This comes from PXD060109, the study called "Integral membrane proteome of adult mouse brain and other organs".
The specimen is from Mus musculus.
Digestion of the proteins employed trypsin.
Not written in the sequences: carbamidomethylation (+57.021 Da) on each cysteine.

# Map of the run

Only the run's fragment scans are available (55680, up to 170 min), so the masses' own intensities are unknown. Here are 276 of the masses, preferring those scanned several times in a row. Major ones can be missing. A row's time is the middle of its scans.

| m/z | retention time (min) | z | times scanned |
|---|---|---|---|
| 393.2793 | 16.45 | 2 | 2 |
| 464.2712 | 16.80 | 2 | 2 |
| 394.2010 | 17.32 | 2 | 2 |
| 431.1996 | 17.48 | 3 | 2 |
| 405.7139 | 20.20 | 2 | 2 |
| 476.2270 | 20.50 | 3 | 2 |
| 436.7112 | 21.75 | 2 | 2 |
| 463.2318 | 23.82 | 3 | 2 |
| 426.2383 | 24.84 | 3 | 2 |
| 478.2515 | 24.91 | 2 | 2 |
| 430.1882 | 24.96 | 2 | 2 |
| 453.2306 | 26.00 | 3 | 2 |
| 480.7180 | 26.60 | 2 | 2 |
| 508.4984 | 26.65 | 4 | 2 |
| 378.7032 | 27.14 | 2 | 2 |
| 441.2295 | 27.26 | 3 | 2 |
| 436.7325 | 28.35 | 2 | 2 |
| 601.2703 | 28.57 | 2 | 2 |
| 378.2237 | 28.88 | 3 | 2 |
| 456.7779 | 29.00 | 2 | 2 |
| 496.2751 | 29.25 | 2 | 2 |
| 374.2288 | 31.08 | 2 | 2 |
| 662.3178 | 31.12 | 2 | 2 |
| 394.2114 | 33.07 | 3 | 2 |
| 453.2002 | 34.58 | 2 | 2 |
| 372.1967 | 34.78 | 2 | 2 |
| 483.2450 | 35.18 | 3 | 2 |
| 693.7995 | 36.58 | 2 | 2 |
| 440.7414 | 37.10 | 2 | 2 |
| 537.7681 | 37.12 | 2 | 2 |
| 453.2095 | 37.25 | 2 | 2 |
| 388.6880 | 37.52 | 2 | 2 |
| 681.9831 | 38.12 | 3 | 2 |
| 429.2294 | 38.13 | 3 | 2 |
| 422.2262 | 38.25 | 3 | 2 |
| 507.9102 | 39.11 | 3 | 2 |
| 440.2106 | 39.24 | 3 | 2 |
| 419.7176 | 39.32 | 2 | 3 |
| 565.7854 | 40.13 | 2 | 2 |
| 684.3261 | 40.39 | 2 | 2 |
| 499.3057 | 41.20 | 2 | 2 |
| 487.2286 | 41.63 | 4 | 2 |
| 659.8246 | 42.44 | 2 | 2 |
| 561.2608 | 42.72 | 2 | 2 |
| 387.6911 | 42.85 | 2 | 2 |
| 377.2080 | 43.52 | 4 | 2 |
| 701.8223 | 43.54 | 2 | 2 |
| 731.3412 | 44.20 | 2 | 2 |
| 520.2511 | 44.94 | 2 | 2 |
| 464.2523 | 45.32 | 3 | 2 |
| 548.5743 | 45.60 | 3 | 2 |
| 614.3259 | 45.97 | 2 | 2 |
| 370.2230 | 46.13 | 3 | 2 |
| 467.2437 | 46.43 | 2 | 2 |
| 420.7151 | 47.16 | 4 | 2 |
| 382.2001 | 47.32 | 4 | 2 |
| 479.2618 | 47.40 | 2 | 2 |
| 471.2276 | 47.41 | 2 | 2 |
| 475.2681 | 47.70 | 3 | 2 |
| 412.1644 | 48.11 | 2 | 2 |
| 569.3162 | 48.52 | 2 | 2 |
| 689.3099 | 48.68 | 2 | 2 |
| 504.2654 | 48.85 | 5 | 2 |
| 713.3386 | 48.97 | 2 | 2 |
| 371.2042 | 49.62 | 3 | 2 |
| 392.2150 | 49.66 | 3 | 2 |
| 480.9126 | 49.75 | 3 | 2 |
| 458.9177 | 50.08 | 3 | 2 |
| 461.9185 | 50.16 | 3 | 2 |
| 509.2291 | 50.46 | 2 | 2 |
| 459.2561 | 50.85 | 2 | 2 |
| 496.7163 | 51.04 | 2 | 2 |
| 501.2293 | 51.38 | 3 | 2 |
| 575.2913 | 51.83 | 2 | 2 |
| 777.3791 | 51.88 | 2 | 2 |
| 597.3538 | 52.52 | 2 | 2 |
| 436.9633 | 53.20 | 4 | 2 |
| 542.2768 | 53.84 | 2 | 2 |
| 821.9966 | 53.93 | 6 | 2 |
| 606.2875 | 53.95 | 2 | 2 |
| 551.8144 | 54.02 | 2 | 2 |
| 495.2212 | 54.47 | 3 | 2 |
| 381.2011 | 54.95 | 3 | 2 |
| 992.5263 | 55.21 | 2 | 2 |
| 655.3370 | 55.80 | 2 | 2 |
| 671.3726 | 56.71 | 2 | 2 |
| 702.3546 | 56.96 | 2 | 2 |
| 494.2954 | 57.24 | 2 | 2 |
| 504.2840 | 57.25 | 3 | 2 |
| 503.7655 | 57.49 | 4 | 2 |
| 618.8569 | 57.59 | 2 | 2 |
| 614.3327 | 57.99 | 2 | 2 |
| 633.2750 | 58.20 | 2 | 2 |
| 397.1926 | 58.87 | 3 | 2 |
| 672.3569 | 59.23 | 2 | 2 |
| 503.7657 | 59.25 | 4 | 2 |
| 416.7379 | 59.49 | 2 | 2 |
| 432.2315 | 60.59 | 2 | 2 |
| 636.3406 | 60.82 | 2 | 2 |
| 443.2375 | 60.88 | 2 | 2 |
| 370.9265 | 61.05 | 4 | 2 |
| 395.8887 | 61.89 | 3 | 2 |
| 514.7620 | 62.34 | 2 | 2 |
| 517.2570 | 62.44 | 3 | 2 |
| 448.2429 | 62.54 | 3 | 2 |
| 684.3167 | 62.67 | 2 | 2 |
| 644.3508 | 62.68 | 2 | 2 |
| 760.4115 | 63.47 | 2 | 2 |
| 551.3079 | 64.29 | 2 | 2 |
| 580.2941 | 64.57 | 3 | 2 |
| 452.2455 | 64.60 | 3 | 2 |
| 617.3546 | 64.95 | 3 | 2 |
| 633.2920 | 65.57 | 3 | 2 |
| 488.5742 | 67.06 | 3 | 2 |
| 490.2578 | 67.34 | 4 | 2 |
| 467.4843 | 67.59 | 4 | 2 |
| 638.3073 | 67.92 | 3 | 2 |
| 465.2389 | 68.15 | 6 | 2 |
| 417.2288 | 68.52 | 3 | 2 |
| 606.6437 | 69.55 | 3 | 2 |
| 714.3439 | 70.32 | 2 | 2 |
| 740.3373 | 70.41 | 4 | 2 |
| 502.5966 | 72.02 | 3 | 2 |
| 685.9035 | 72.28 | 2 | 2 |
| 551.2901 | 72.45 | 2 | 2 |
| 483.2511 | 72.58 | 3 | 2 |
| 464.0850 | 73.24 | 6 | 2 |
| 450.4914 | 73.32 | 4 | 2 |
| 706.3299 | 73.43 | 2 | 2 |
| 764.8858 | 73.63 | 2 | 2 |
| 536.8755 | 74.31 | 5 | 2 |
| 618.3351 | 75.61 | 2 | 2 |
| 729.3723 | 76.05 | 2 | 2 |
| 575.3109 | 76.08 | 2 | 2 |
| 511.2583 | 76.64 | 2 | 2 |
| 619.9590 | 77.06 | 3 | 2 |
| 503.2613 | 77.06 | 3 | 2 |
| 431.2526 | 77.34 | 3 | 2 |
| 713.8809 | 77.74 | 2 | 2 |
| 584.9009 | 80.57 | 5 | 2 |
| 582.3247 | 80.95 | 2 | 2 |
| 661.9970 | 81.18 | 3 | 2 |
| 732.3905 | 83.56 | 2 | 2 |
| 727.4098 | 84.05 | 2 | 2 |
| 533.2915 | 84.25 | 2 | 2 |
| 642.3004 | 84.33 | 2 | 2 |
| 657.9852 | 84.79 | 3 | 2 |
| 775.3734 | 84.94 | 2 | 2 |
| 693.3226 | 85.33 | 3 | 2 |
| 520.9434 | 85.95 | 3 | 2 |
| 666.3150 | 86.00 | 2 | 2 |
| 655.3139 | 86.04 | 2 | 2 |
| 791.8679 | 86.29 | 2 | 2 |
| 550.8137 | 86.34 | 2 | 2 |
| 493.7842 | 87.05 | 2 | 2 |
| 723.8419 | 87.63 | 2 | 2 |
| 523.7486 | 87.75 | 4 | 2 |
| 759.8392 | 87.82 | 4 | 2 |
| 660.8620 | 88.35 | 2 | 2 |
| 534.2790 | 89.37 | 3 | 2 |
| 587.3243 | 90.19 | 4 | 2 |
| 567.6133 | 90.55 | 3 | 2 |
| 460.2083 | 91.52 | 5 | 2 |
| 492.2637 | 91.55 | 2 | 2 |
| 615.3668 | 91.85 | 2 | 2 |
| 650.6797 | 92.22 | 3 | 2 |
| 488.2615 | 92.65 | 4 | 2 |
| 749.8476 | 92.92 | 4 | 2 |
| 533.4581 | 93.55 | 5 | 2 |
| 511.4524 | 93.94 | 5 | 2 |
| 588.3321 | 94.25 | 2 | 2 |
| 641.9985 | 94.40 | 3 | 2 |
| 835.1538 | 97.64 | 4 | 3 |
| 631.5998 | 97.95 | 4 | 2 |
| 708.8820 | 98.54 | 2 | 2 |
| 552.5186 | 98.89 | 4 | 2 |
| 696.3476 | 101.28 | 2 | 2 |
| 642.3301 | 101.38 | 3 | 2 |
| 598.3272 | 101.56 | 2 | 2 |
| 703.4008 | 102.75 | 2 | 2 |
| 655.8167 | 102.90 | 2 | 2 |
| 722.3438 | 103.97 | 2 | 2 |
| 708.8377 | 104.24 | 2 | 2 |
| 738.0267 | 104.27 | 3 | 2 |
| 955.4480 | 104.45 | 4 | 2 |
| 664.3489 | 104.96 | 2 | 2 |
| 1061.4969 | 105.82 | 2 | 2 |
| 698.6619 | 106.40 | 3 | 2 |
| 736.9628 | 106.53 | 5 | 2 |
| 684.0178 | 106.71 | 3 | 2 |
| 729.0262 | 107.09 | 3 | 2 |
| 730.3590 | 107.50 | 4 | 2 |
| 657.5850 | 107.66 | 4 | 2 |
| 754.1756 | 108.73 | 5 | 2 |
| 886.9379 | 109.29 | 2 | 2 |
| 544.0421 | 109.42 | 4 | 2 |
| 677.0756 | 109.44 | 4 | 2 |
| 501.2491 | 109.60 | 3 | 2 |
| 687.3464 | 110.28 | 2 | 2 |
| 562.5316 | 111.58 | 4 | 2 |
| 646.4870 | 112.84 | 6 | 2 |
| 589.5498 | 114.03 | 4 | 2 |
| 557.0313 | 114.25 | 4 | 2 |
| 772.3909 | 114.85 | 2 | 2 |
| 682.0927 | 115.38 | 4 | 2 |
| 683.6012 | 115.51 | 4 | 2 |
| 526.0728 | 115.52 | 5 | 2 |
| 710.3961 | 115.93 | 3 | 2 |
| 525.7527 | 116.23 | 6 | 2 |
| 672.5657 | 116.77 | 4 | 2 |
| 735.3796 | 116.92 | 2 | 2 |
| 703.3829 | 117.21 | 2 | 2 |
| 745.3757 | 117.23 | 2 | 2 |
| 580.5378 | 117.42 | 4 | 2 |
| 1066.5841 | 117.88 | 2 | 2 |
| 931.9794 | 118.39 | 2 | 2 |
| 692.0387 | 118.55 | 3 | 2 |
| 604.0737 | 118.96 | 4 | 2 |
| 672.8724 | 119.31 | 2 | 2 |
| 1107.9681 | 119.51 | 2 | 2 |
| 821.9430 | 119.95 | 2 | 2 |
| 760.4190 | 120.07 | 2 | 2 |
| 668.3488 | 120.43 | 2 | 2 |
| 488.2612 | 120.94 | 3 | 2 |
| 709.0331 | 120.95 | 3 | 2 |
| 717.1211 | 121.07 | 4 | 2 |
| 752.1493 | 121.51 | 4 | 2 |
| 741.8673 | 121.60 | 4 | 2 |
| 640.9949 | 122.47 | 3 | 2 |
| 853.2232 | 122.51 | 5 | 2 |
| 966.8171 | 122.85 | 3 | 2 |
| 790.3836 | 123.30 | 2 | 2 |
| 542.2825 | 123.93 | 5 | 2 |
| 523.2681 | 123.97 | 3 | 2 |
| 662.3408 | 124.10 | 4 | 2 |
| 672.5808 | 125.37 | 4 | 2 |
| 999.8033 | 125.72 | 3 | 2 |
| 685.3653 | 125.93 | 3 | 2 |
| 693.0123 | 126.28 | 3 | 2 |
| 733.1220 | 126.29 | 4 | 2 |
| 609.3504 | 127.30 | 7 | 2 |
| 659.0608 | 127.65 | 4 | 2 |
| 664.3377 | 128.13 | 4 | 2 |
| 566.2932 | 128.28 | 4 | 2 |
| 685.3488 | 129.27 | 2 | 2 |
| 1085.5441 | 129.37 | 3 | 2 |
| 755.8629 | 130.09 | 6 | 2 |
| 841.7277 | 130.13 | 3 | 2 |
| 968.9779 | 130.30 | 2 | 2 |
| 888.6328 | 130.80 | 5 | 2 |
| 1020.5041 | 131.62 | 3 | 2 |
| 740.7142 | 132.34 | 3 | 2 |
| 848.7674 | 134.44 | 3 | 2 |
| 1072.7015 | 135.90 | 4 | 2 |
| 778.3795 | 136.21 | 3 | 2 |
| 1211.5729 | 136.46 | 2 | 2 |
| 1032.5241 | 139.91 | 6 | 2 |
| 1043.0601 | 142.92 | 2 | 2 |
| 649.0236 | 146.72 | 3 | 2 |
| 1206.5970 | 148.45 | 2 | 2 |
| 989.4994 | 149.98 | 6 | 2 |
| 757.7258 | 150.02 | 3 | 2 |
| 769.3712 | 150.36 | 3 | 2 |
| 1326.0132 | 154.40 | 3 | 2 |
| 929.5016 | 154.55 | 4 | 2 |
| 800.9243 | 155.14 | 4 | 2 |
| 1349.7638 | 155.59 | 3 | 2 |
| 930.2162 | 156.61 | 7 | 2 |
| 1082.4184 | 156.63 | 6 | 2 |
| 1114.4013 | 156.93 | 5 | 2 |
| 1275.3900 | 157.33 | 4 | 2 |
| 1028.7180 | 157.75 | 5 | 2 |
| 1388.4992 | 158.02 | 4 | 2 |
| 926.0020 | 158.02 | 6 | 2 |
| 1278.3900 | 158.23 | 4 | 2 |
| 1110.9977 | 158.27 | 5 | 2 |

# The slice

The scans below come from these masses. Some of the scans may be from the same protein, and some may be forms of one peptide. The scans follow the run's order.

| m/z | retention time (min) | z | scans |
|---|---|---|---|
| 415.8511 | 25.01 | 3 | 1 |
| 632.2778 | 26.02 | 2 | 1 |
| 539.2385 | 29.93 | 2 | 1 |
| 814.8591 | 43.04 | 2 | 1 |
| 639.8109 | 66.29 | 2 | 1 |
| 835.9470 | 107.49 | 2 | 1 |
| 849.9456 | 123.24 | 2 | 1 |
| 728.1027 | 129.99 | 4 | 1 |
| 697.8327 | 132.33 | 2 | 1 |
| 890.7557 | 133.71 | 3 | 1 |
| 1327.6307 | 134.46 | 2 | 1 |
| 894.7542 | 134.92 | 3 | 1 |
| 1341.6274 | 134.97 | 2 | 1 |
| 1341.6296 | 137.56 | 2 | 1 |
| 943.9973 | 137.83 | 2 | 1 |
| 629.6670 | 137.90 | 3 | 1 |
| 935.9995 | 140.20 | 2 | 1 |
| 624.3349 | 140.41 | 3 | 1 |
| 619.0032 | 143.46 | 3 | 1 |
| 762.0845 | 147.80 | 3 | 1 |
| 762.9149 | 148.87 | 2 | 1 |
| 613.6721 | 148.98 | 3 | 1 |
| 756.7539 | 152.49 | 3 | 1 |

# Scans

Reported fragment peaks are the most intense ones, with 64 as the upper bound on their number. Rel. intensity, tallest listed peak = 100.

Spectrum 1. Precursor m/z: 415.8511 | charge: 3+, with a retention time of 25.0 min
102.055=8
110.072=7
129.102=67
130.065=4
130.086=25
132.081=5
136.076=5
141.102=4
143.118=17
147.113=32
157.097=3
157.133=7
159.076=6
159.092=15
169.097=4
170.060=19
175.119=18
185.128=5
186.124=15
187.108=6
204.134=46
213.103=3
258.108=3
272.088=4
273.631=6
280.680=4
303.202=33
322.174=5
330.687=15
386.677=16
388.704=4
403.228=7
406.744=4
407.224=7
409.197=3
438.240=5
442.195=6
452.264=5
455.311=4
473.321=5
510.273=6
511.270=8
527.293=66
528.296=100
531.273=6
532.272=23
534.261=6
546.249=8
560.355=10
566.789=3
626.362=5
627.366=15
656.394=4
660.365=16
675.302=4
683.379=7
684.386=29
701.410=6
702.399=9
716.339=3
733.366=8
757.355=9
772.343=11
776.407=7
Fragment ions:
175.119 y1
386.677 y6^2+
159.092 imm W
772.343 y6
546.249 y4
102.055 imm E
110.072 imm H
273.631 y4^2+
442.195 y7-H2O^2+
675.302 y5
409.197 y3
Top hit: WASEPEHD[Dehydrated]HR - 0.40; something else - 0.60
Protein: Cytochrome c1, heme protein, mitochondrial (Cyc1, Q9D0M3), if the peptide is right

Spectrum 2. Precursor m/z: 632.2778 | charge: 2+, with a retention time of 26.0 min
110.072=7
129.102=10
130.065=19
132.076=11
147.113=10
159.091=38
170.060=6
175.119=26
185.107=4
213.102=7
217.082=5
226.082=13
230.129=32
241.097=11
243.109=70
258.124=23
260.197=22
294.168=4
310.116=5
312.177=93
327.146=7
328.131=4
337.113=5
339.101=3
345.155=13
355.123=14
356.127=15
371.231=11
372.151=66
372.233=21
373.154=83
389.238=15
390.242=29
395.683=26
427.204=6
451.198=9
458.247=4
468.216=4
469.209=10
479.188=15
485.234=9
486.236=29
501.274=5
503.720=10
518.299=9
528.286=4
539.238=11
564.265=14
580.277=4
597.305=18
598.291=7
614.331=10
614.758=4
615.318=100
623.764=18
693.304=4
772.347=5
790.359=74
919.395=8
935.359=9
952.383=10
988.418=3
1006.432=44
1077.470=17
Fragment ions:
312.177 y2
790.359 y6
1006.432 y8
159.091 imm W
230.129 a2
395.683 y6^2+
175.119 y1
258.124 b2
623.764 prec-NH3^2+
1077.470 y9
479.188 PEHD internal
564.265 y4
345.155 b3
539.238 y9^2+
503.720 y8^2+
952.383 b8
451.198 y7-H2O^2+
919.395 y7
327.146 b3-H2O
110.072 imm H
427.204 y3
217.082 SE internal
772.347 y6-H2O
294.168 y2-H2O
693.304 y5
988.418 y8-H2O
Top hit: WASEPEHDHR - 0.99
Protein: Cytochrome c1, heme protein, mitochondrial (Cyc1, Q9D0M3)

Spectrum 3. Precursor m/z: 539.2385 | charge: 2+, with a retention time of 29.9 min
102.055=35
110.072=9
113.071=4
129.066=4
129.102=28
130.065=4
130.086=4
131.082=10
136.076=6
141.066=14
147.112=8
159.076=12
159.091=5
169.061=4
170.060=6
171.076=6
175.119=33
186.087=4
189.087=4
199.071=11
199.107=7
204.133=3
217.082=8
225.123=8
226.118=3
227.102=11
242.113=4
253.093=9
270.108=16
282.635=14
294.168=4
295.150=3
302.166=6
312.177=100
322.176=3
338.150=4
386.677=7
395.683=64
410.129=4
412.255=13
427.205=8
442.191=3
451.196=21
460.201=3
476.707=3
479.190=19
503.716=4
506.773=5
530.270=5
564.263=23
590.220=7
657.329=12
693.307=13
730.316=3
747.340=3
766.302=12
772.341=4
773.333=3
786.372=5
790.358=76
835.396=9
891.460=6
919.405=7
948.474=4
Compared with scan 2, this peptide measures about 186.08 Da lighter. Shared peaks include scan 2's y2, y3, y4, y5, y6, y6^2+, y7 and y8^2+. Shifted by that mass: scan 2's b3 to 159.076 (b2 here), b8 to 766.302 (b7 here).
Fragment ions:
312.177 y2
790.358 y6
395.683 y6^2+
102.055 imm E
175.119 y1
564.263 y4
451.196 y7-H2O^2+
479.190 PEHD internal
270.108 b3-H2O
141.066 b2-H2O
282.635 y4^2+
693.307 y5
159.076 b2
766.302 b7
199.071 SE-H2O internal
227.102 EP internal
131.082 a2
110.072 imm H
253.093 HD internal
427.205 y3
217.082 SE internal
199.107 EP-CO internal
386.677 y6-H2O^2+
919.405 y7
338.150 y5-H2O^2+
503.716 y8^2+
189.087 SE-CO internal
772.341 y6-H2O
294.168 y2-H2O
295.150 y2-NH3
773.333 y6-NH3
460.201 y7^2+
Top hit: ASEPEHDHR - 0.99
Protein: Cytochrome c1, heme protein, mitochondrial (Cyc1, Q9D0M3)

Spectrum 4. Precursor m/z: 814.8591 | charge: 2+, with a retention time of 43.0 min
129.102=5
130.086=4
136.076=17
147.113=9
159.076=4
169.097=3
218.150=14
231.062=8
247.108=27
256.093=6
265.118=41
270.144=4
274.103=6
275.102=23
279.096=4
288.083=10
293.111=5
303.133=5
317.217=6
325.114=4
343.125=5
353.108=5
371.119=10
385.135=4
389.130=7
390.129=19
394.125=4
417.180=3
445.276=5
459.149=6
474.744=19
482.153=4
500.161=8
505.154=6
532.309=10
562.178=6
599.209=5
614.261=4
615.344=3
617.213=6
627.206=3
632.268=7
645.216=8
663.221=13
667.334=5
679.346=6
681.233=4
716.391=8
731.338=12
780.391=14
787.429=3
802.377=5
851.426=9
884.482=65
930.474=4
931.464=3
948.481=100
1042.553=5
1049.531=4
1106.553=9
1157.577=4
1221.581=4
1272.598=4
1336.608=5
Fragment ions:
948.481 y9
884.482 y9-CH4SO
265.118 a2
275.102 b2-H2O
390.129 b3-H2O
474.744 y9^2+
136.076 imm Y
218.150 y2
780.391 y7
663.221 b6-H2O
532.309 y5
288.083 DDG internal
1106.553 y11
851.426 y8
147.113 y1
231.062 DD internal
716.391 y7-CH4SO
632.268 PATM[Oxidation]SQ internal
389.130 DDGT internal
256.093 DGT-H2O internal
505.154 b4-H2O
562.178 b5-H2O
679.346 y6
274.103 DGT internal
317.217 y3
293.111 b2
1042.553 y11-CH4SO
1336.608 y13
129.102 y1-H2O
445.276 y4
159.076 GT internal
130.086 y1-NH3
930.474 y9-H2O
1221.581 y12
1049.531 y10
1272.598 y13-CH4SO
681.233 b6
1157.577 y12-CH4SO
270.144 TPA internal
394.125 YDD internal
279.096 YD internal
787.429 y8-CH4SO
615.344 y6-CH4SO
417.180 PATM[Oxidation] internal
931.464 y9-NH3
169.097 PA internal
Top hit: EYDDGTPATM[Oxidation]SQVAK - 0.99
Protein: Cytochrome c1, heme protein, mitochondrial (Cyc1, Q9D0M3)

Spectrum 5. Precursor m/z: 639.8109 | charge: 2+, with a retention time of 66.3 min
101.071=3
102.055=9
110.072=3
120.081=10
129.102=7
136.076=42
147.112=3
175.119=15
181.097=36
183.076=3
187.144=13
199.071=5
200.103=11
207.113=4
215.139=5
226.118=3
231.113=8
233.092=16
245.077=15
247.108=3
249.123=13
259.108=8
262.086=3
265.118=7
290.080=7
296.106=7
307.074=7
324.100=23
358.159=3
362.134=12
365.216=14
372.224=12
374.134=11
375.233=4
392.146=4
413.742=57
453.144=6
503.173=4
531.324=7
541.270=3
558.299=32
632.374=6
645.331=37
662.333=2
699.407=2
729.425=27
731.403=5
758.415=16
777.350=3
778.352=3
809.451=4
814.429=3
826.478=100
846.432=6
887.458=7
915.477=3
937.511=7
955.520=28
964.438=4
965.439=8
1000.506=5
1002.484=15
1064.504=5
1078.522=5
Fragment ions:
826.478 y8
413.742 y8^2+
136.076 imm Y
955.520 y9
729.425 y7
324.100 b2
175.119 y1
365.216 y7^2+
102.055 imm E
290.080 CE internal
937.511 y9-H2O
296.106 a2
531.324 y5
632.374 y6
453.144 b3
809.451 y8-NH3
375.233 y3
262.086 CE-CO internal
Top hit: YCEPPTGVSLR - 0.99
Protein: Cytochrome c1, heme protein, mitochondrial (Cyc1, Q9D0M3)

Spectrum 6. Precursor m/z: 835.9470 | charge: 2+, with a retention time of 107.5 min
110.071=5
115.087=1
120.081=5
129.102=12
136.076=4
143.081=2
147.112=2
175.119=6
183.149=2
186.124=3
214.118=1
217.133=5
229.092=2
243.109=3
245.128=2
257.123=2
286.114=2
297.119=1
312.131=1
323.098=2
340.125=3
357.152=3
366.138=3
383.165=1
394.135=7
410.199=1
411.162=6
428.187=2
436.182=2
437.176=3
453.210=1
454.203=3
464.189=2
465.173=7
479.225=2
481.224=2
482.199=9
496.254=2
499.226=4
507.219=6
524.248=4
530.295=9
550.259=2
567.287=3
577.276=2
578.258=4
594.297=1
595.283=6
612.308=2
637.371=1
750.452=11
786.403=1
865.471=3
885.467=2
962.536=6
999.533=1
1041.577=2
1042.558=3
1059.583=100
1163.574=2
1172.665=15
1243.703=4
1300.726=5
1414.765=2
Fragment ions:
1059.583 y9
1172.665 y10
750.452 y6
530.295 y9^2+
482.199 b6-NH3
595.283 b7-NH3
411.162 b5-NH3
175.119 y1
962.536 y8
1300.726 y12
136.076 imm Y
1243.703 y11
499.226 b6
357.152 ANNG internal
243.109 NGA internal
865.471 y7
1042.558 y9-NH3
229.092 NN internal
1041.577 y9-H2O
428.187 b5
286.114 NNG internal
143.081 b2
612.308 b7
257.123 b3
1414.765 y13
594.297 b7-H2O
637.371 y5
115.087 a2
Top hit: AANNGALPPDLSYIVR - 0.99
Protein: Cytochrome c1, heme protein, mitochondrial (Cyc1, Q9D0M3)

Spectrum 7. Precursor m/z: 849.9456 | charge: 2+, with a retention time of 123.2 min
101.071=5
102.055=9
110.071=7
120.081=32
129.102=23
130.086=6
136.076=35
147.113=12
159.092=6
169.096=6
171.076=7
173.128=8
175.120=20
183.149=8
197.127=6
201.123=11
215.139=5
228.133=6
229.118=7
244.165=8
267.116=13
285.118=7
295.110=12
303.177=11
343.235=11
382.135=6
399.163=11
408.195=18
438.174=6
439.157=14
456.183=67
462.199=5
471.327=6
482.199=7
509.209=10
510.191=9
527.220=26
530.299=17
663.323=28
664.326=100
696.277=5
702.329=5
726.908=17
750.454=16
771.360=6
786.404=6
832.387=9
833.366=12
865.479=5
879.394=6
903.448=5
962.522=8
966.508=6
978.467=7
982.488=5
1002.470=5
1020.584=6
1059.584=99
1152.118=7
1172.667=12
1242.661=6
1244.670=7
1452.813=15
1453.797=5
Compared with scan 6, the neutral mass is about 28.00 Da heavier. Shared peaks include scan 6's y1, y6, y7, y8, y9, y9^2+ and y10. Moved by the same mass: scan 6's b2 to 171.076, b3 to 285.118, b5 to 456.183, b6 to 527.220.
Fragment ions:
1059.584 y9
456.183 b5
136.076 imm Y
527.220 b6
175.120 y1
530.299 y9^2+
750.454 y6
439.157 b5-NH3
1172.667 y10
201.123 LS internal
399.163 b4
509.209 b6-H2O
510.191 b6-NH3
173.128 LS-CO internal
962.522 y8
171.076 b2
285.118 b3
229.118 DL internal
438.174 b5-H2O
382.135 b4-NH3
865.479 y7
Top hit: [Formyl]-AANNGALPPDLSYIVR - 0.70; something else - 0.30
Protein: Cytochrome c1, heme protein, mitochondrial (Cyc1, Q9D0M3), if the peptide is right

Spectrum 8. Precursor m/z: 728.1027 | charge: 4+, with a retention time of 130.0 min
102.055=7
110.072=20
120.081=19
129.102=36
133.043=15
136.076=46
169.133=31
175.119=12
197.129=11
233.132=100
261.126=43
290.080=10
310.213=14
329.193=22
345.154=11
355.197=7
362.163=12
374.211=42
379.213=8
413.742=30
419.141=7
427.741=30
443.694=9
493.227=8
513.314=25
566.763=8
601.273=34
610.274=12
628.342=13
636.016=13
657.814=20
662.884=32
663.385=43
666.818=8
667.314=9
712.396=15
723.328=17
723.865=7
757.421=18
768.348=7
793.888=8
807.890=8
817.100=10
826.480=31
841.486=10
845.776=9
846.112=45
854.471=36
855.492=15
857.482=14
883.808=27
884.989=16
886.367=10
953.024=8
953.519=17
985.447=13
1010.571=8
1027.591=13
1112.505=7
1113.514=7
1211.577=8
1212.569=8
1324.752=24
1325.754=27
Fragment ions:
136.076 imm Y
854.471 y8
601.273 b11-H2O^2+
427.741 y8^2+
657.814 b12-H2O^2+
110.072 imm H
120.081 imm F
757.421 y7
133.043 imm C(cam)
985.447 b9
610.274 b11^2+
175.119 y1
362.163 b7^2+
886.367 b8
443.694 b8^2+
667.314 b12^2+ iso1
666.818 b12^2+
566.763 b10^2+
493.227 b9^2+
379.213 y7^2+
793.888 b15-NH3^2+
355.197 PTGV internal
102.055 imm E
Top hit: ARHGGEDYVFSLLTGYCEPPTGVS[Formyl]LR - 0.20; ARHGGEDYVFSLLTGYCEPPT[Formyl]GVSLR - 0.15; something else - 0.65
These differ only in where the modification sits.
Protein: Cytochrome c1, heme protein, mitochondrial (Cyc1, Q9D0M3), if the peptide is right

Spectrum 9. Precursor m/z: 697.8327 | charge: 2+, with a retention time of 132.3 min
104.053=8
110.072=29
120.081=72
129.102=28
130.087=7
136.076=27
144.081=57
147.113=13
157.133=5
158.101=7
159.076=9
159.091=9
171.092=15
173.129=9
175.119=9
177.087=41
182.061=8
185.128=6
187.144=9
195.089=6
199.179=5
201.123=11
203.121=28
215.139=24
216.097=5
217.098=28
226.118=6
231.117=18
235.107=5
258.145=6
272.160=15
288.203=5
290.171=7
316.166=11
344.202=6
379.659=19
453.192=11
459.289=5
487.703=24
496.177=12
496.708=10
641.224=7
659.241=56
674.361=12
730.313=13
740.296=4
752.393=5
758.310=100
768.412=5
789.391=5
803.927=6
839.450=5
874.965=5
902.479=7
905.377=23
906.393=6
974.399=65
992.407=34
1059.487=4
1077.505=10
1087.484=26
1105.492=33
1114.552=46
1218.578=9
Fragment ions:
758.310 b7
120.081 imm F
974.399 b9-H2O
659.241 b6
177.087 y2
992.407 b9
1105.492 b10
110.072 imm H
217.098 FS-H2O internal
136.076 imm Y
1087.484 b10-H2O
215.139 LT internal
487.703 b9-H2O^2+
905.377 b8
379.659 b7^2+
272.160 y3-H2O
730.313 a7
496.177 b5
201.123 SL internal
453.192 b8^2+
496.708 b9^2+
1077.505 a10
187.144 LT-CO internal
173.129 SL-CO internal
1218.578 b11
159.076 y2-H2O
290.171 y3
641.224 b6-H2O
195.089 b2
235.107 FS internal
740.296 b7-H2O
Top hit: HGGEDYVFSLLTG - 0.99
Protein: Cytochrome c1, heme protein, mitochondrial (Cyc1, Q9D0M3)

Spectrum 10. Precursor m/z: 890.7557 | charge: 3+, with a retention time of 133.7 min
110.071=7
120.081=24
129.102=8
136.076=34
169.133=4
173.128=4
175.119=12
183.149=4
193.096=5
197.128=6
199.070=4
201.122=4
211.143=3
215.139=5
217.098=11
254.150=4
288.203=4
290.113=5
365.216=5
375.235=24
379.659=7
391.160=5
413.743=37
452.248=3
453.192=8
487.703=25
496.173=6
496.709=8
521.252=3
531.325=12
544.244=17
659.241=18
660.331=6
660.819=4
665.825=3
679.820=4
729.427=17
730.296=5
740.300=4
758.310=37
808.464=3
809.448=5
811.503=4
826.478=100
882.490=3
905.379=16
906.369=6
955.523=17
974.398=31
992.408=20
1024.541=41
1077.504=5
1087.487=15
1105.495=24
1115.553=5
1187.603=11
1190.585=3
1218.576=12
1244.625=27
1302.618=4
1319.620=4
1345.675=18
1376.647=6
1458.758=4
Fragment ions: no assignments
Top hit: no confident match

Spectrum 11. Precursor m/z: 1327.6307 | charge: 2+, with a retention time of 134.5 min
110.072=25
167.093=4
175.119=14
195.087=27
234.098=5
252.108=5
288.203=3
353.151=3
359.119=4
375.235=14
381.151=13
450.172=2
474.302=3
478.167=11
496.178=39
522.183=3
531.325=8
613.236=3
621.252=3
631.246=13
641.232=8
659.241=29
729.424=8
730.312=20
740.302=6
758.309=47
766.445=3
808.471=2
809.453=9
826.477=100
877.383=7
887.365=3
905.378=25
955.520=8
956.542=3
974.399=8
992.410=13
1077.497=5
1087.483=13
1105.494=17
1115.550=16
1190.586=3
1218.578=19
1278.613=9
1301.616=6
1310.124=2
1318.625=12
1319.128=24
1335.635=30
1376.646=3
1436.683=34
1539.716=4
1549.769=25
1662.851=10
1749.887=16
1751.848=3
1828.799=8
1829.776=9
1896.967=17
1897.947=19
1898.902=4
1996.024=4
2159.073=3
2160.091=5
Against scan 9, this peptide measures about 1259.60 Da heavier. Shared peaks include that scan's b2, b5, b6, b7, b8, b9, b10 and b11. Moved by the same mass: scan 9's y2 to 1436.683 (y13 here), y3 to 1549.769 (y14 here).
Fragment ions:
826.477 y8
758.309 b7
496.178 b5
1436.683 y13
1335.635 y12
659.241 b6
195.087 b2
905.378 b8
110.072 imm H
1549.769 y14
1319.128 prec-NH3^2+
730.312 a7
1218.578 b11
1896.967 y17
1105.494 b10
1115.550 y10
1749.887 y16
375.235 y3
175.119 y1
1087.483 b10-H2O
381.151 b4
631.246 a6
992.410 b9
1318.625 prec-H2O^2+
478.167 b5-H2O
1662.851 y15
809.453 y8-NH3
1278.613 y11
641.232 b6-H2O
729.424 y7
1828.799 b16
974.399 b9-H2O
531.325 y5
955.520 y9
877.383 a8
740.302 b7-H2O
1301.616 b12-H2O
1077.497 a10
234.098 b3-H2O
2160.091 y19 iso1
252.108 b3
1996.024 y18
167.093 a2
1539.716 b14
359.119 GGED internal
288.203 y2
474.302 y4
1190.586 a11
2159.073 y19
1376.646 b13
887.365 b8-H2O
808.471 y8-H2O
Top hit: HGGEDYVFSLLTGYCEPPTGVSLR - 0.99
Protein: Cytochrome c1, heme protein, mitochondrial (Cyc1, Q9D0M3)

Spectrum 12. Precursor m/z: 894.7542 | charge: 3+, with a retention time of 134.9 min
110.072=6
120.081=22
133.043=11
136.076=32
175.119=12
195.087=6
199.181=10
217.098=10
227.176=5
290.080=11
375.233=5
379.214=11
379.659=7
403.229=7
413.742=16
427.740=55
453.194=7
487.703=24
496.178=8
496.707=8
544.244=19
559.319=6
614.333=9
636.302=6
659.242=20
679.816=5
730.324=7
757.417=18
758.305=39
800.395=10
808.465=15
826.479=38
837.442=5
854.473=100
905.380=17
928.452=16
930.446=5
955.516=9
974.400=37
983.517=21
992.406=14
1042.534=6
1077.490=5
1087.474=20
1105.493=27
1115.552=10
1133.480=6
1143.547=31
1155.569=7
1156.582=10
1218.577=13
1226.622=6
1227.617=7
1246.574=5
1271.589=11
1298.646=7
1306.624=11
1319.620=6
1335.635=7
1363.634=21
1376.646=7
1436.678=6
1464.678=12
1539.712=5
Against scan 11, the neutral mass is about 27.99 Da heavier. Shared peaks include that scan's b7, b8, b9, b10, b11, b13, b14 and y1. Shifted by that mass: that scan's y3 to 403.229, y5 to 559.319, y7 to 757.417, y8 to 854.473, y9 to 983.517.
Fragment ions:
854.473 y8
427.740 y8^2+
758.305 b7
974.400 b9-H2O
136.076 imm Y
1143.547 y10
1105.493 b10
487.703 b9-H2O^2+
120.081 imm F
983.517 y9
1363.634 y12
1087.474 b10-H2O
659.242 b6
544.244 b10-H2O^2+
757.417 y7
905.380 b8
992.406 b9
1218.577 b11
1464.678 y13
175.119 y1
290.080 CE internal
133.043 imm C(cam)
379.214 y7^2+
199.181 LL-CO internal
496.707 b9^2+
496.178 b5
1376.646 b13
403.229 y3
453.194 b8^2+
379.659 b7^2+
110.072 imm H
195.087 b2
1319.620 b12
559.319 y5
837.442 y8-NH3
1539.712 b14
227.176 LL internal
679.816 b13-H2O^2+
Top hit: HGGEDYVFSLLTGYCEPPTGVS[Formyl]LR - 0.85; something else - 0.15
Protein: Cytochrome c1, heme protein, mitochondrial (Cyc1, Q9D0M3)

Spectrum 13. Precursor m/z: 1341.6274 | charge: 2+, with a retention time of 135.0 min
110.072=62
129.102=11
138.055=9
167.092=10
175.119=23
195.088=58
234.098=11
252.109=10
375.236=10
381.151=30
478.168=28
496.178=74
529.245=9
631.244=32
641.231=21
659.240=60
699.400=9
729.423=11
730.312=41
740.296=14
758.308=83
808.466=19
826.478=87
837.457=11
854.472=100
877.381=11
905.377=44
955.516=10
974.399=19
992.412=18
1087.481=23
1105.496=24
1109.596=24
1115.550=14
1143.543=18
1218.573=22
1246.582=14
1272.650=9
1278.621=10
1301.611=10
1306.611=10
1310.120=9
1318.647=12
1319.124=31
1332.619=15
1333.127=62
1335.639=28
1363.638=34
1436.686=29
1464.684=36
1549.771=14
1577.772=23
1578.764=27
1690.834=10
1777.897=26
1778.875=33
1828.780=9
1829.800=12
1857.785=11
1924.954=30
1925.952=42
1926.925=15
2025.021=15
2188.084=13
Fragment ions:
854.472 y8
758.308 b7
496.178 b5
110.072 imm H
1333.127 prec-NH3^2+
659.240 b6
195.088 b2
905.377 b8
1925.952 y17 iso1
730.312 a7
1464.684 y13
1363.638 y12
631.244 a6
1924.954 y17
381.151 b4
478.168 b5-H2O
1578.764 y14 iso1
1777.897 y16
1105.496 b10
1087.481 b10-H2O
1577.772 y14
175.119 y1
1218.573 b11
641.231 b6-H2O
974.399 b9-H2O
992.412 b9
1143.543 y10
1332.619 prec-H2O^2+
740.296 b7-H2O
234.098 b3-H2O
877.381 a8
837.457 y8-NH3
1301.611 b12-H2O
1306.611 y11
375.236 y3
252.109 b3
167.092 a2
1690.834 y15
1828.780 b16
Top hit: HGGEDYVFSLLTGYCEPPT[Formyl]GVSLR - 0.40; HGGEDYVFSLLT[Formyl]GYCEPPTGVSLR - 0.25; something else - 0.35
These differ only in where the modification sits.
Protein: Cytochrome c1, heme protein, mitochondrial (Cyc1, Q9D0M3), if the peptide is right

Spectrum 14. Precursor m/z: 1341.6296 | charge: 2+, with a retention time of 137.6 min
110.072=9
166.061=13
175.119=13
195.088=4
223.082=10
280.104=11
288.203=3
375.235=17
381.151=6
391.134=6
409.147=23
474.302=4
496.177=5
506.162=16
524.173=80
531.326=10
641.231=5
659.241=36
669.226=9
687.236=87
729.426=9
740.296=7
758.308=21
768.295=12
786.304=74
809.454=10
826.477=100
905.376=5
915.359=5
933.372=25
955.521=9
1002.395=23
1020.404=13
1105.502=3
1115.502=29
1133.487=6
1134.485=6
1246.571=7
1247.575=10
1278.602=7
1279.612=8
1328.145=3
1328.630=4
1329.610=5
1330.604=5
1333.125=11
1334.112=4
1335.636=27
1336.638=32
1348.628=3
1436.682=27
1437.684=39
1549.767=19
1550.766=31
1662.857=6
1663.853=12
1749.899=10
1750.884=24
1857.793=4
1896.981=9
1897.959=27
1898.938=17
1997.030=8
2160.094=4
Relative to scan 11, this peptide measures about 28.00 Da heavier. Shared peaks include scan 11's y7, y8, y9, y11, y12, y13, y14 and y15. Shifted by that mass: that scan's b2 to 223.082, b3 to 280.104, b4 to 409.147, b5 to 524.173, b6 to 687.236.
Fragment ions:
826.477 y8
687.236 b6
524.173 b5
786.304 b7
1437.684 y13 iso1
659.241 a6
1336.638 y12 iso1
1550.766 y14 iso1
1436.682 y13
1335.636 y12
933.372 b8
409.147 b4
1002.395 b9-H2O
758.308 a7
1549.767 y14
375.235 y3
506.162 b5-H2O
1020.404 b9
166.061 b1
175.119 y1
768.295 b7-H2O
1333.125 prec-NH3^2+
280.104 b3
531.326 y5
223.082 b2
809.454 y8-NH3
1247.575 b11 iso1
955.521 y9
669.226 b6-H2O
729.426 y7
110.072 imm H
1279.612 y11 iso1
1278.602 y11
1246.571 b11
1134.485 b10 iso1
1133.487 b10
1662.857 y15
391.134 b4-H2O
381.151 a4
905.376 a8
915.359 b8-H2O
496.177 a5
1330.604 b12-H2O iso1
1329.610 b12-H2O
474.302 y4
195.088 a2
288.203 y2
Top hit: [Formyl]-HGGEDYVFSLLTGYCEPPTGVSLR - 0.90
Protein: Cytochrome c1, heme protein, mitochondrial (Cyc1, Q9D0M3)

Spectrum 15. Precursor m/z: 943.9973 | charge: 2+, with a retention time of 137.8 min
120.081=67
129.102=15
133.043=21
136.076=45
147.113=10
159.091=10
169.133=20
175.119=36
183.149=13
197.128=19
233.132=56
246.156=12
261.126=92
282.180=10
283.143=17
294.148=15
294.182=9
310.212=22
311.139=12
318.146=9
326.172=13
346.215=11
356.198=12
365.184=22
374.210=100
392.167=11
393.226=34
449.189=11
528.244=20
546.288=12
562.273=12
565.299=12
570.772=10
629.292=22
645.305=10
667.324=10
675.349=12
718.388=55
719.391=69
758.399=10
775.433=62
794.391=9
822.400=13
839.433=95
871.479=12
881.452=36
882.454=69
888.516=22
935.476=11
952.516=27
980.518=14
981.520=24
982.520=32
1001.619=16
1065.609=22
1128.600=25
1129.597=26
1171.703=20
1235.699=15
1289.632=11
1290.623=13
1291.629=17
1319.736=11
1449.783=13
Fragment ions:
839.433 y7
775.433 y7-CH4SO
136.076 imm Y
952.516 y8
1065.609 y9
629.292 y5
888.516 y8-CH4SO
365.184 y3
528.244 y4
1171.703 y11-CH4SO
129.102 y1-H2O
294.148 y2
1235.699 y11
822.400 b7
565.299 y5-CH4SO
935.476 b8
147.113 y1
794.391 a7
Top hit: MLLMM[Dioxidation]GLLLPLTYAM[Oxidation]K - 0.55; MLLM[Dioxidation]MGLLLPLTYAM[Oxidation]K - 0.35
These differ only in where the modification sits.
Protein: Cytochrome c1, heme protein, mitochondrial (Cyc1, Q9D0M3)

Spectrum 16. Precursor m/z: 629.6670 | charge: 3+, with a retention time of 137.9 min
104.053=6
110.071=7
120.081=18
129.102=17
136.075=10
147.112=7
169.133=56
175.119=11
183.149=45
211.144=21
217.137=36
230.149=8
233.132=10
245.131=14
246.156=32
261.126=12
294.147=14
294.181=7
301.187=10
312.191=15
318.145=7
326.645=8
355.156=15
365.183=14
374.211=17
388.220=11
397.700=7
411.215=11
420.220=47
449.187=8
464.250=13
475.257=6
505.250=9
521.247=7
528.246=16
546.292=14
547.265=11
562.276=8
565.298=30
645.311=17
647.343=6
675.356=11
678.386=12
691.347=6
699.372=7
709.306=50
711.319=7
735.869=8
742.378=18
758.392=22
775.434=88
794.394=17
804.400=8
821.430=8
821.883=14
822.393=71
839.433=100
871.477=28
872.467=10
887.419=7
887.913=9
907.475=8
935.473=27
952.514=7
Fragment ions:
839.433 y7
775.434 y7-CH4SO
822.393 b7
709.306 b6
420.220 y7^2+
183.149 LP-CO internal
217.137 a2
565.298 y5-CH4SO
935.473 b8
211.144 LP internal
742.378 y6
129.102 y1-H2O
794.394 a7
528.246 y4
312.191 PLT internal
365.183 y3
546.292 PLTYA internal
294.147 y2
245.131 b2
464.250 y4-CH4SO
675.356 y12-NH3^2+
388.220 y7-CH4SO^2+
411.215 y7-H2O^2+
136.075 imm Y
301.187 y3-CH4SO
230.149 y2-CH4SO
907.475 a8
821.430 y7-H2O
147.112 y1
952.514 y8
294.181 PLT-H2O internal
521.247 b4
475.257 PLTY internal
104.053 imm M
Top hit: MLLM[Dioxidation]MGLLLPLTYAM[Oxidation]K - 0.80; MLLMM[Dioxidation]GLLLPLTYAM[Oxidation]K - 0.05
These differ only in where the modification sits.
Protein: Cytochrome c1, heme protein, mitochondrial (Cyc1, Q9D0M3)

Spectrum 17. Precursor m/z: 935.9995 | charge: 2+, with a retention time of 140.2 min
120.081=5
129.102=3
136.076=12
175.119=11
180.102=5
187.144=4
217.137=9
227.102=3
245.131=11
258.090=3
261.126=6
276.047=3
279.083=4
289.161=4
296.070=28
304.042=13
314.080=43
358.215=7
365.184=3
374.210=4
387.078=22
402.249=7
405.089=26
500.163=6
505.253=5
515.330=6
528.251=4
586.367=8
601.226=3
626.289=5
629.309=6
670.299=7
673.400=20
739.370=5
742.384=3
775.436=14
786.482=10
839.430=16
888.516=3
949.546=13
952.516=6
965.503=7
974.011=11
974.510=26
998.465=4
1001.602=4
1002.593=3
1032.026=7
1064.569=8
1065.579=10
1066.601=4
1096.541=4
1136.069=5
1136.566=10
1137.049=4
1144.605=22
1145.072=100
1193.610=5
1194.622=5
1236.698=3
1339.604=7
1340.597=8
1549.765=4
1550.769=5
Fragment ions:
839.430 y7
775.436 y7-CH4SO
136.076 imm Y
245.131 b2
217.137 a2
358.215 b3
952.516 y8
629.309 b6-CH4SO
505.253 b4
528.251 y4
1001.602 y9-CH4SO
888.516 y8-CH4SO
365.184 y3
742.384 y6
129.102 y1-H2O
Top hit: MLLM[Oxidation]MGLLLPLTYAM[Oxidation]K - 0.75; MLLMM[Oxidation]GLLLPLTYAM[Oxidation]K - 0.10; something else - 0.15
These differ only in where the modification sits.
Protein: Cytochrome c1, heme protein, mitochondrial (Cyc1, Q9D0M3)

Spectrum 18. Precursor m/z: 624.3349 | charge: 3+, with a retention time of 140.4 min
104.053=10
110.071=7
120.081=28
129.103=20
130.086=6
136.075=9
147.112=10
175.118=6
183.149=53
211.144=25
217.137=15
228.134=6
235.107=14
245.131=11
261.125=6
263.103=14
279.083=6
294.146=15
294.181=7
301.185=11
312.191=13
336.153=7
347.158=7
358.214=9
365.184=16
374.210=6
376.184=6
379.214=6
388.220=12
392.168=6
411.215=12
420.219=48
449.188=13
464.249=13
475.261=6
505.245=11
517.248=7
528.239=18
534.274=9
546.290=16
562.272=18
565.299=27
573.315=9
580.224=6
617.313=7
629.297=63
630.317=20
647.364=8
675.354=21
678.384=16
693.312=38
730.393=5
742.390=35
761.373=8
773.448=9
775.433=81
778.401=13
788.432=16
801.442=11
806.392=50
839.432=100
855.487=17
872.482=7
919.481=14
Fragment ions:
839.432 y7
775.433 y7-CH4SO
629.297 y5
183.149 LP-CO internal
806.392 b7
420.219 y7^2+
693.312 b6
742.390 y6
565.299 y5-CH4SO
211.144 LP internal
675.354 y12-NH3^2+
129.103 y1-H2O
528.239 y4
365.184 y3
546.290 PLTYA internal
678.384 y6-CH4SO
294.146 y2
217.137 a2
235.107 YA internal
919.481 b8
778.401 a7
449.188 LM[Oxidation]MG internal
312.191 PLT internal
464.249 y4-CH4SO
388.220 y7-CH4SO^2+
411.215 y7-H2O^2+
245.131 b2
301.185 y3-CH4SO
505.245 b4
147.112 y1
104.053 imm M
358.214 b3
136.075 imm Y
336.153 TYA internal
294.181 PLT-H2O internal
261.125 LM[Oxidation] internal
279.083 M[Oxidation]M internal
374.210 LLM[Oxidation] internal
392.168 LM[Oxidation]M internal
130.086 y1-NH3
Top hit: MLLM[Oxidation]MGLLLPLTYAM[Oxidation]K - 0.45; M[Oxidation]LLMMGLLLPLTYAM[Oxidation]K - 0.40; MLLMM[Oxidation]GLLLPLTYAM[Oxidation]K - 0.10
These differ only in where the modification sits.
Protein: Cytochrome c1, heme protein, mitochondrial (Cyc1, Q9D0M3)

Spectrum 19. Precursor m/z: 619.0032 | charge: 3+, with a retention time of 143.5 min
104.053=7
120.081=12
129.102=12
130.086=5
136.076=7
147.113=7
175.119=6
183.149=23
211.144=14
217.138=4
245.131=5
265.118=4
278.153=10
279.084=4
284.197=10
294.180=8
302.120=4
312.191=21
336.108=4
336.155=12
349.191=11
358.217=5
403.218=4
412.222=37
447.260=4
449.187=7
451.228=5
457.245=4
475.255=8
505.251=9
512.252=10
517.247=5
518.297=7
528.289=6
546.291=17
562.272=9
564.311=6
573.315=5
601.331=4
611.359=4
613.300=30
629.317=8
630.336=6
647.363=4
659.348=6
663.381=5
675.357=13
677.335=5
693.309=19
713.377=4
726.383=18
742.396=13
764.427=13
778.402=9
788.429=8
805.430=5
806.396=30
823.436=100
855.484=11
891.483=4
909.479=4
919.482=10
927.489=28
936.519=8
Fragment ions:
823.436 y7
412.222 y7^2+
806.396 b7
613.300 y5
183.149 LP-CO internal
312.191 PLT internal
693.309 b6
726.383 y6
546.291 PLTYA internal
211.144 LP internal
742.396 b7-CH4SO
336.155 TYA internal
129.102 y1-H2O
855.484 b8-CH4SO
349.191 y3
919.482 b8
284.197 GLL internal
278.153 y2
512.252 y4
778.402 a7
505.251 b4
294.180 PLT-H2O internal
475.255 PLTY internal
629.317 b6-CH4SO
936.519 y8
136.076 imm Y
147.113 y1
104.053 imm M
449.187 LM[Oxidation]MG internal
358.217 b3
677.335 PLTYAM internal
245.131 b2
130.086 y1-NH3
805.430 y7-H2O
891.483 a8
279.084 M[Oxidation]M internal
217.138 a2
403.218 y7-H2O^2+
265.118 TY internal
Top hit: MLLM[Oxidation]MGLLLPLTYAMK - 0.90; MLLMM[Oxidation]GLLLPLTYAMK - 0.10
These differ only in where the modification sits.
Protein: Cytochrome c1, heme protein, mitochondrial (Cyc1, Q9D0M3)

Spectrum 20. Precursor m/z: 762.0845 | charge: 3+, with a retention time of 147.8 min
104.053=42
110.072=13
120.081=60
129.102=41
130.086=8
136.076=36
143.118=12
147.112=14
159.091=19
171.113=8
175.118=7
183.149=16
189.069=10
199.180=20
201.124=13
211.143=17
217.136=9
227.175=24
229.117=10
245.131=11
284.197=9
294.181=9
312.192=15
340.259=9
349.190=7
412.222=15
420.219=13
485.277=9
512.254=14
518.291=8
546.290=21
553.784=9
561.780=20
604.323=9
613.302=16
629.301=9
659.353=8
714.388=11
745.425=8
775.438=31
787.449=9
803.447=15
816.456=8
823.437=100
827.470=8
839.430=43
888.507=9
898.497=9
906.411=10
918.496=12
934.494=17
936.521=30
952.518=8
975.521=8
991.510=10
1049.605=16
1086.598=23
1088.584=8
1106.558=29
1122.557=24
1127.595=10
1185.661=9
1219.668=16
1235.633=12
Against scan 19, the neutral mass is about 429.24 Da heavier. The peaks in common include scan 19's y1, y3, y4, y5, y7, y7^2+ and y8. Moved by the same mass: scan 19's b4 to 934.494 (b8 here), b6 to 1122.557 (b10 here), b7 to 1235.633 (b11 here).
Fragment ions:
823.437 y7
104.053 imm M
129.102 y1-H2O
136.076 imm Y
936.521 y8
1122.557 b10
546.290 PLTYA internal
561.780 b10^2+
934.494 b8
613.302 y5
1049.605 y9
412.222 y7^2+
312.192 PLT internal
803.447 b7
147.112 y1
512.254 y4
1235.633 b11
189.069 b2
294.181 PLT-H2O internal
284.197 GLL internal
340.259 LLL internal
130.086 y1-NH3
827.470 b15-H2O^2+
349.190 y3
Top hit: MGLKM[Oxidation]LLMMGLLLPLTYAMK - 0.60; MGLKMLLM[Oxidation]MGLLLPLTYAMK - 0.25; MGLKMLLMM[Oxidation]GLLLPLTYAMK - 0.10
These differ only in where the modification sits.
Protein: Cytochrome c1, heme protein, mitochondrial (Cyc1, Q9D0M3)

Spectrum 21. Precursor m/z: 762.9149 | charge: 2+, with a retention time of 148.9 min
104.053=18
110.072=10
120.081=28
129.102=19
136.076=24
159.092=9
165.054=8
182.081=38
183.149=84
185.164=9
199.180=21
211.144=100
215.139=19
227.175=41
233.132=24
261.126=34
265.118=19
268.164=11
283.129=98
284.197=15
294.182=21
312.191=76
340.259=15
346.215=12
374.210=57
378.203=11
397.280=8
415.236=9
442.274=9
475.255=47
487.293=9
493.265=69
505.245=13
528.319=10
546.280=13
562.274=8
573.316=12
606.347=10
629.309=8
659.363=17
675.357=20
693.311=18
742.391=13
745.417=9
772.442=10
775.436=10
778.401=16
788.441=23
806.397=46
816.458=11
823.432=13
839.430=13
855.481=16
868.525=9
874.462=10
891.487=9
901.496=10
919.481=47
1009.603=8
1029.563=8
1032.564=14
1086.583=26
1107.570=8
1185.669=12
Against scan 19, this peptide measures about 330.17 Da lighter. Recurring here: that scan's b6, b7 and b8. Shifted by that mass: scan 19's y4 to 182.081 (y1 here), y5 to 283.129 (y2 here), y7 to 493.265 (y4 here), y8 to 606.347 (y5 here).
Fragment ions:
211.144 LP internal
283.129 y2
183.149 LP-CO internal
312.191 PLT internal
493.265 y4
374.210 b3
919.481 b8
475.255 y4-H2O
806.397 b7
227.175 LL internal
182.081 y1
261.126 b2
233.132 a2
136.076 imm Y
294.182 PLT-H2O internal
199.180 LL-CO internal
215.139 LT internal
265.118 y2-H2O
104.053 imm M
693.311 b6
778.401 a7
855.481 b8-CH4SO
340.259 LLL internal
284.197 GLL internal
1032.564 b9
346.215 a3
378.203 y3-H2O
606.347 y5
415.236 MGLL internal
891.487 a8
397.280 GLLL internal
Top hit: M[Oxidation]LLMMGLLLPLTY - 0.99
Protein: Cytochrome c1, heme protein, mitochondrial (Cyc1, Q9D0M3)

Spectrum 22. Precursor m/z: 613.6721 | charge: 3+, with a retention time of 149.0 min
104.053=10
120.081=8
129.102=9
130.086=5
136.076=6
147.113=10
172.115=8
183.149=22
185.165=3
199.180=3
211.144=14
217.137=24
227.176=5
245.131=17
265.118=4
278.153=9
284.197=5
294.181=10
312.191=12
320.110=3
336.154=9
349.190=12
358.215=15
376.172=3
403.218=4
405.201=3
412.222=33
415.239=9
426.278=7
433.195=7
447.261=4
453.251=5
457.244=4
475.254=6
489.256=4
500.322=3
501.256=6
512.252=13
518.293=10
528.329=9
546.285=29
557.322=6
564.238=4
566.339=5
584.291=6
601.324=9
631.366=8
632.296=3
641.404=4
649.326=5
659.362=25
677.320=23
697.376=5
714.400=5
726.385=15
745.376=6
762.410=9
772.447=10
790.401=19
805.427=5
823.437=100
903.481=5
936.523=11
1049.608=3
Compared with scan 19, the neutral mass is about 15.99 Da lighter. Shared peaks include scan 19's y1, y2, y3, y4, y6, y7, y7^2+ and y8. Moved by the same mass: that scan's b4 to 489.256, b6 to 677.320, b7 to 790.401, b8 to 903.481.
Fragment ions:
823.437 y7
412.222 y7^2+
217.137 a2
677.320 b6
183.149 LP-CO internal
790.401 b7
245.131 b2
726.385 y6
358.215 b3
211.144 LP internal
512.252 y4
312.191 PLT internal
349.190 y3
936.523 y8
104.053 imm M
294.181 PLT-H2O internal
147.113 y1
336.154 TYA internal
278.153 y2
129.102 y1-H2O
415.239 MGLL internal
762.410 a7
433.195 LMMG internal
475.254 PLTY internal
136.076 imm Y
649.326 a6
805.427 y7-H2O
284.197 GLL internal
130.086 y1-NH3
903.481 b8
227.176 LL internal
403.218 y7-H2O^2+
489.256 b4
265.118 TY internal
199.180 LL-CO internal
1049.608 y9
320.110 MMG internal
376.172 LMM internal
Top hit: MLLMMGLLLPLTYAMK - 0.99
Protein: Cytochrome c1, heme protein, mitochondrial (Cyc1, Q9D0M3)

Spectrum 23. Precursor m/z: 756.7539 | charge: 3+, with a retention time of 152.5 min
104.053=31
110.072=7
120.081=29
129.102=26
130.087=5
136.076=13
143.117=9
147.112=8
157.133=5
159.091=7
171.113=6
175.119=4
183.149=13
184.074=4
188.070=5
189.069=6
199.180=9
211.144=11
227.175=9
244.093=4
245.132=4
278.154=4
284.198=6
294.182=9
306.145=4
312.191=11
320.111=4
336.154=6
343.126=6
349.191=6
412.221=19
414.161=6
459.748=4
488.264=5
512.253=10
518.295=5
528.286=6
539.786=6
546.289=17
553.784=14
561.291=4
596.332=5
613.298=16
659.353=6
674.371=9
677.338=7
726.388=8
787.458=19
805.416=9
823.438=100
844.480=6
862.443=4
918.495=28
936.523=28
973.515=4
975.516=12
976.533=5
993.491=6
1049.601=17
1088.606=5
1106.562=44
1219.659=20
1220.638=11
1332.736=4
Relative to scan 22, the neutral mass is about 429.25 Da heavier. Recurring here: scan 22's y2, y3, y4, y6, y7, y7^2+, y8 and y9. Shifted by that mass: scan 22's b2 to 674.371 (b6 here), b3 to 787.458 (b7 here), b4 to 918.495 (b8 here), b6 to 1106.562 (b10 here), b7 to 1219.659 (b11 here).
Fragment ions:
823.438 y7
1106.562 b10
104.053 imm M
936.523 y8
918.495 b8
129.102 y1-H2O
1219.659 b11
412.221 y7^2+
787.458 b7
546.289 PLTYA internal
1049.601 y9
613.298 y5
553.784 b10^2+
136.076 imm Y
183.149 LP-CO internal
312.191 PLT internal
211.144 LP internal
512.253 y4
294.182 PLT-H2O internal
805.416 y7-H2O
199.180 LL-CO internal
227.175 LL internal
143.117 GL-CO internal
674.371 b6
147.112 y1
726.388 y6
677.338 PLTYAM internal
284.198 GLL internal
189.069 b2
349.191 y3
171.113 GL internal
336.154 TYA internal
130.087 y1-NH3
561.291 b5
278.154 y2
459.748 b8^2+
1332.736 b12
245.132 ML internal
320.111 MMG internal
Top hit: MGLKMLLMMGLLLPLTYAMK - 0.95
Protein: Cytochrome c1, heme protein, mitochondrial (Cyc1, Q9D0M3)

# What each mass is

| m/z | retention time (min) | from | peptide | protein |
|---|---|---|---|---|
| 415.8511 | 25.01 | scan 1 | WASEPEHD[Dehydrated]HR (only a guess) | Cyc1, if the peptide is right |
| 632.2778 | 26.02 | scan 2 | WASEPEHDHR | Cyc1 |
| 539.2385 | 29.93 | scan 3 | ASEPEHDHR | Cyc1 |
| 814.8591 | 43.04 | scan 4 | EYDDGTPATM[Oxidation]SQVAK | Cyc1 |
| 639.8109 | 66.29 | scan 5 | YCEPPTGVSLR | Cyc1 |
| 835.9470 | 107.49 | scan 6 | AANNGALPPDLSYIVR | Cyc1 |
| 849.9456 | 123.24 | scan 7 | [Formyl]-AANNGALPPDLSYIVR (uncertain) | Cyc1, if the peptide is right |
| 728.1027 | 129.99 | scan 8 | ARHGGEDYVFSLLTGYCEPPTGVS[Formyl]LR (only a guess) | Cyc1, if the peptide is right |
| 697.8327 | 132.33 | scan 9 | HGGEDYVFSLLTG | Cyc1 |
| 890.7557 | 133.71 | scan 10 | unknown | - |
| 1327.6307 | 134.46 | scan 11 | HGGEDYVFSLLTGYCEPPTGVSLR | Cyc1 |
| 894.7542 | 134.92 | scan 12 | HGGEDYVFSLLTGYCEPPTGVS[Formyl]LR | Cyc1 |
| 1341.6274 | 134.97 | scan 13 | HGGEDYVFSLLTGYCEPPT[Formyl]GVSLR (only a guess) | Cyc1, if the peptide is right |
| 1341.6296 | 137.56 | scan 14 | [Formyl]-HGGEDYVFSLLTGYCEPPTGVSLR | Cyc1 |
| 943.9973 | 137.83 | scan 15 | MLLMM[Dioxidation]GLLLPLTYAM[Oxidation]K (site uncertain) | Cyc1 |
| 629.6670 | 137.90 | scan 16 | MLLM[Dioxidation]MGLLLPLTYAM[Oxidation]K (site uncertain) | Cyc1 |
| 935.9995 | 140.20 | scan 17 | MLLM[Oxidation]MGLLLPLTYAM[Oxidation]K (site uncertain) | Cyc1 |
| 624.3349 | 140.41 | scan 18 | MLLM[Oxidation]MGLLLPLTYAM[Oxidation]K (site uncertain) | Cyc1 |
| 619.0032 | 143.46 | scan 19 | MLLM[Oxidation]MGLLLPLTYAMK (site uncertain) | Cyc1 |
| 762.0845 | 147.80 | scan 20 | MGLKM[Oxidation]LLMMGLLLPLTYAMK (site uncertain) | Cyc1 |
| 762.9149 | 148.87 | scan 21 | M[Oxidation]LLMMGLLLPLTY | Cyc1 |
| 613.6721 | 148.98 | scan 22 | MLLMMGLLLPLTYAMK | Cyc1 |
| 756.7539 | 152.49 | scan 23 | MGLKMLLMMGLLLPLTYAMK | Cyc1 |

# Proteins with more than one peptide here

- Scans 2, 3, 4, 5, 6, 9, 11, 12, 14, 15, 16, 17, 18, 19, 20, 21, 22 and 23: 10 peptides of Cytochrome c1, heme protein, mitochondrial (Cyc1, Q9D0M3). These scans cover residues 187-202, 205-228, 254-268, 276-285 and 288-307 of its 325 residues. Scans 1, 7, 8 and 13 may belong here too.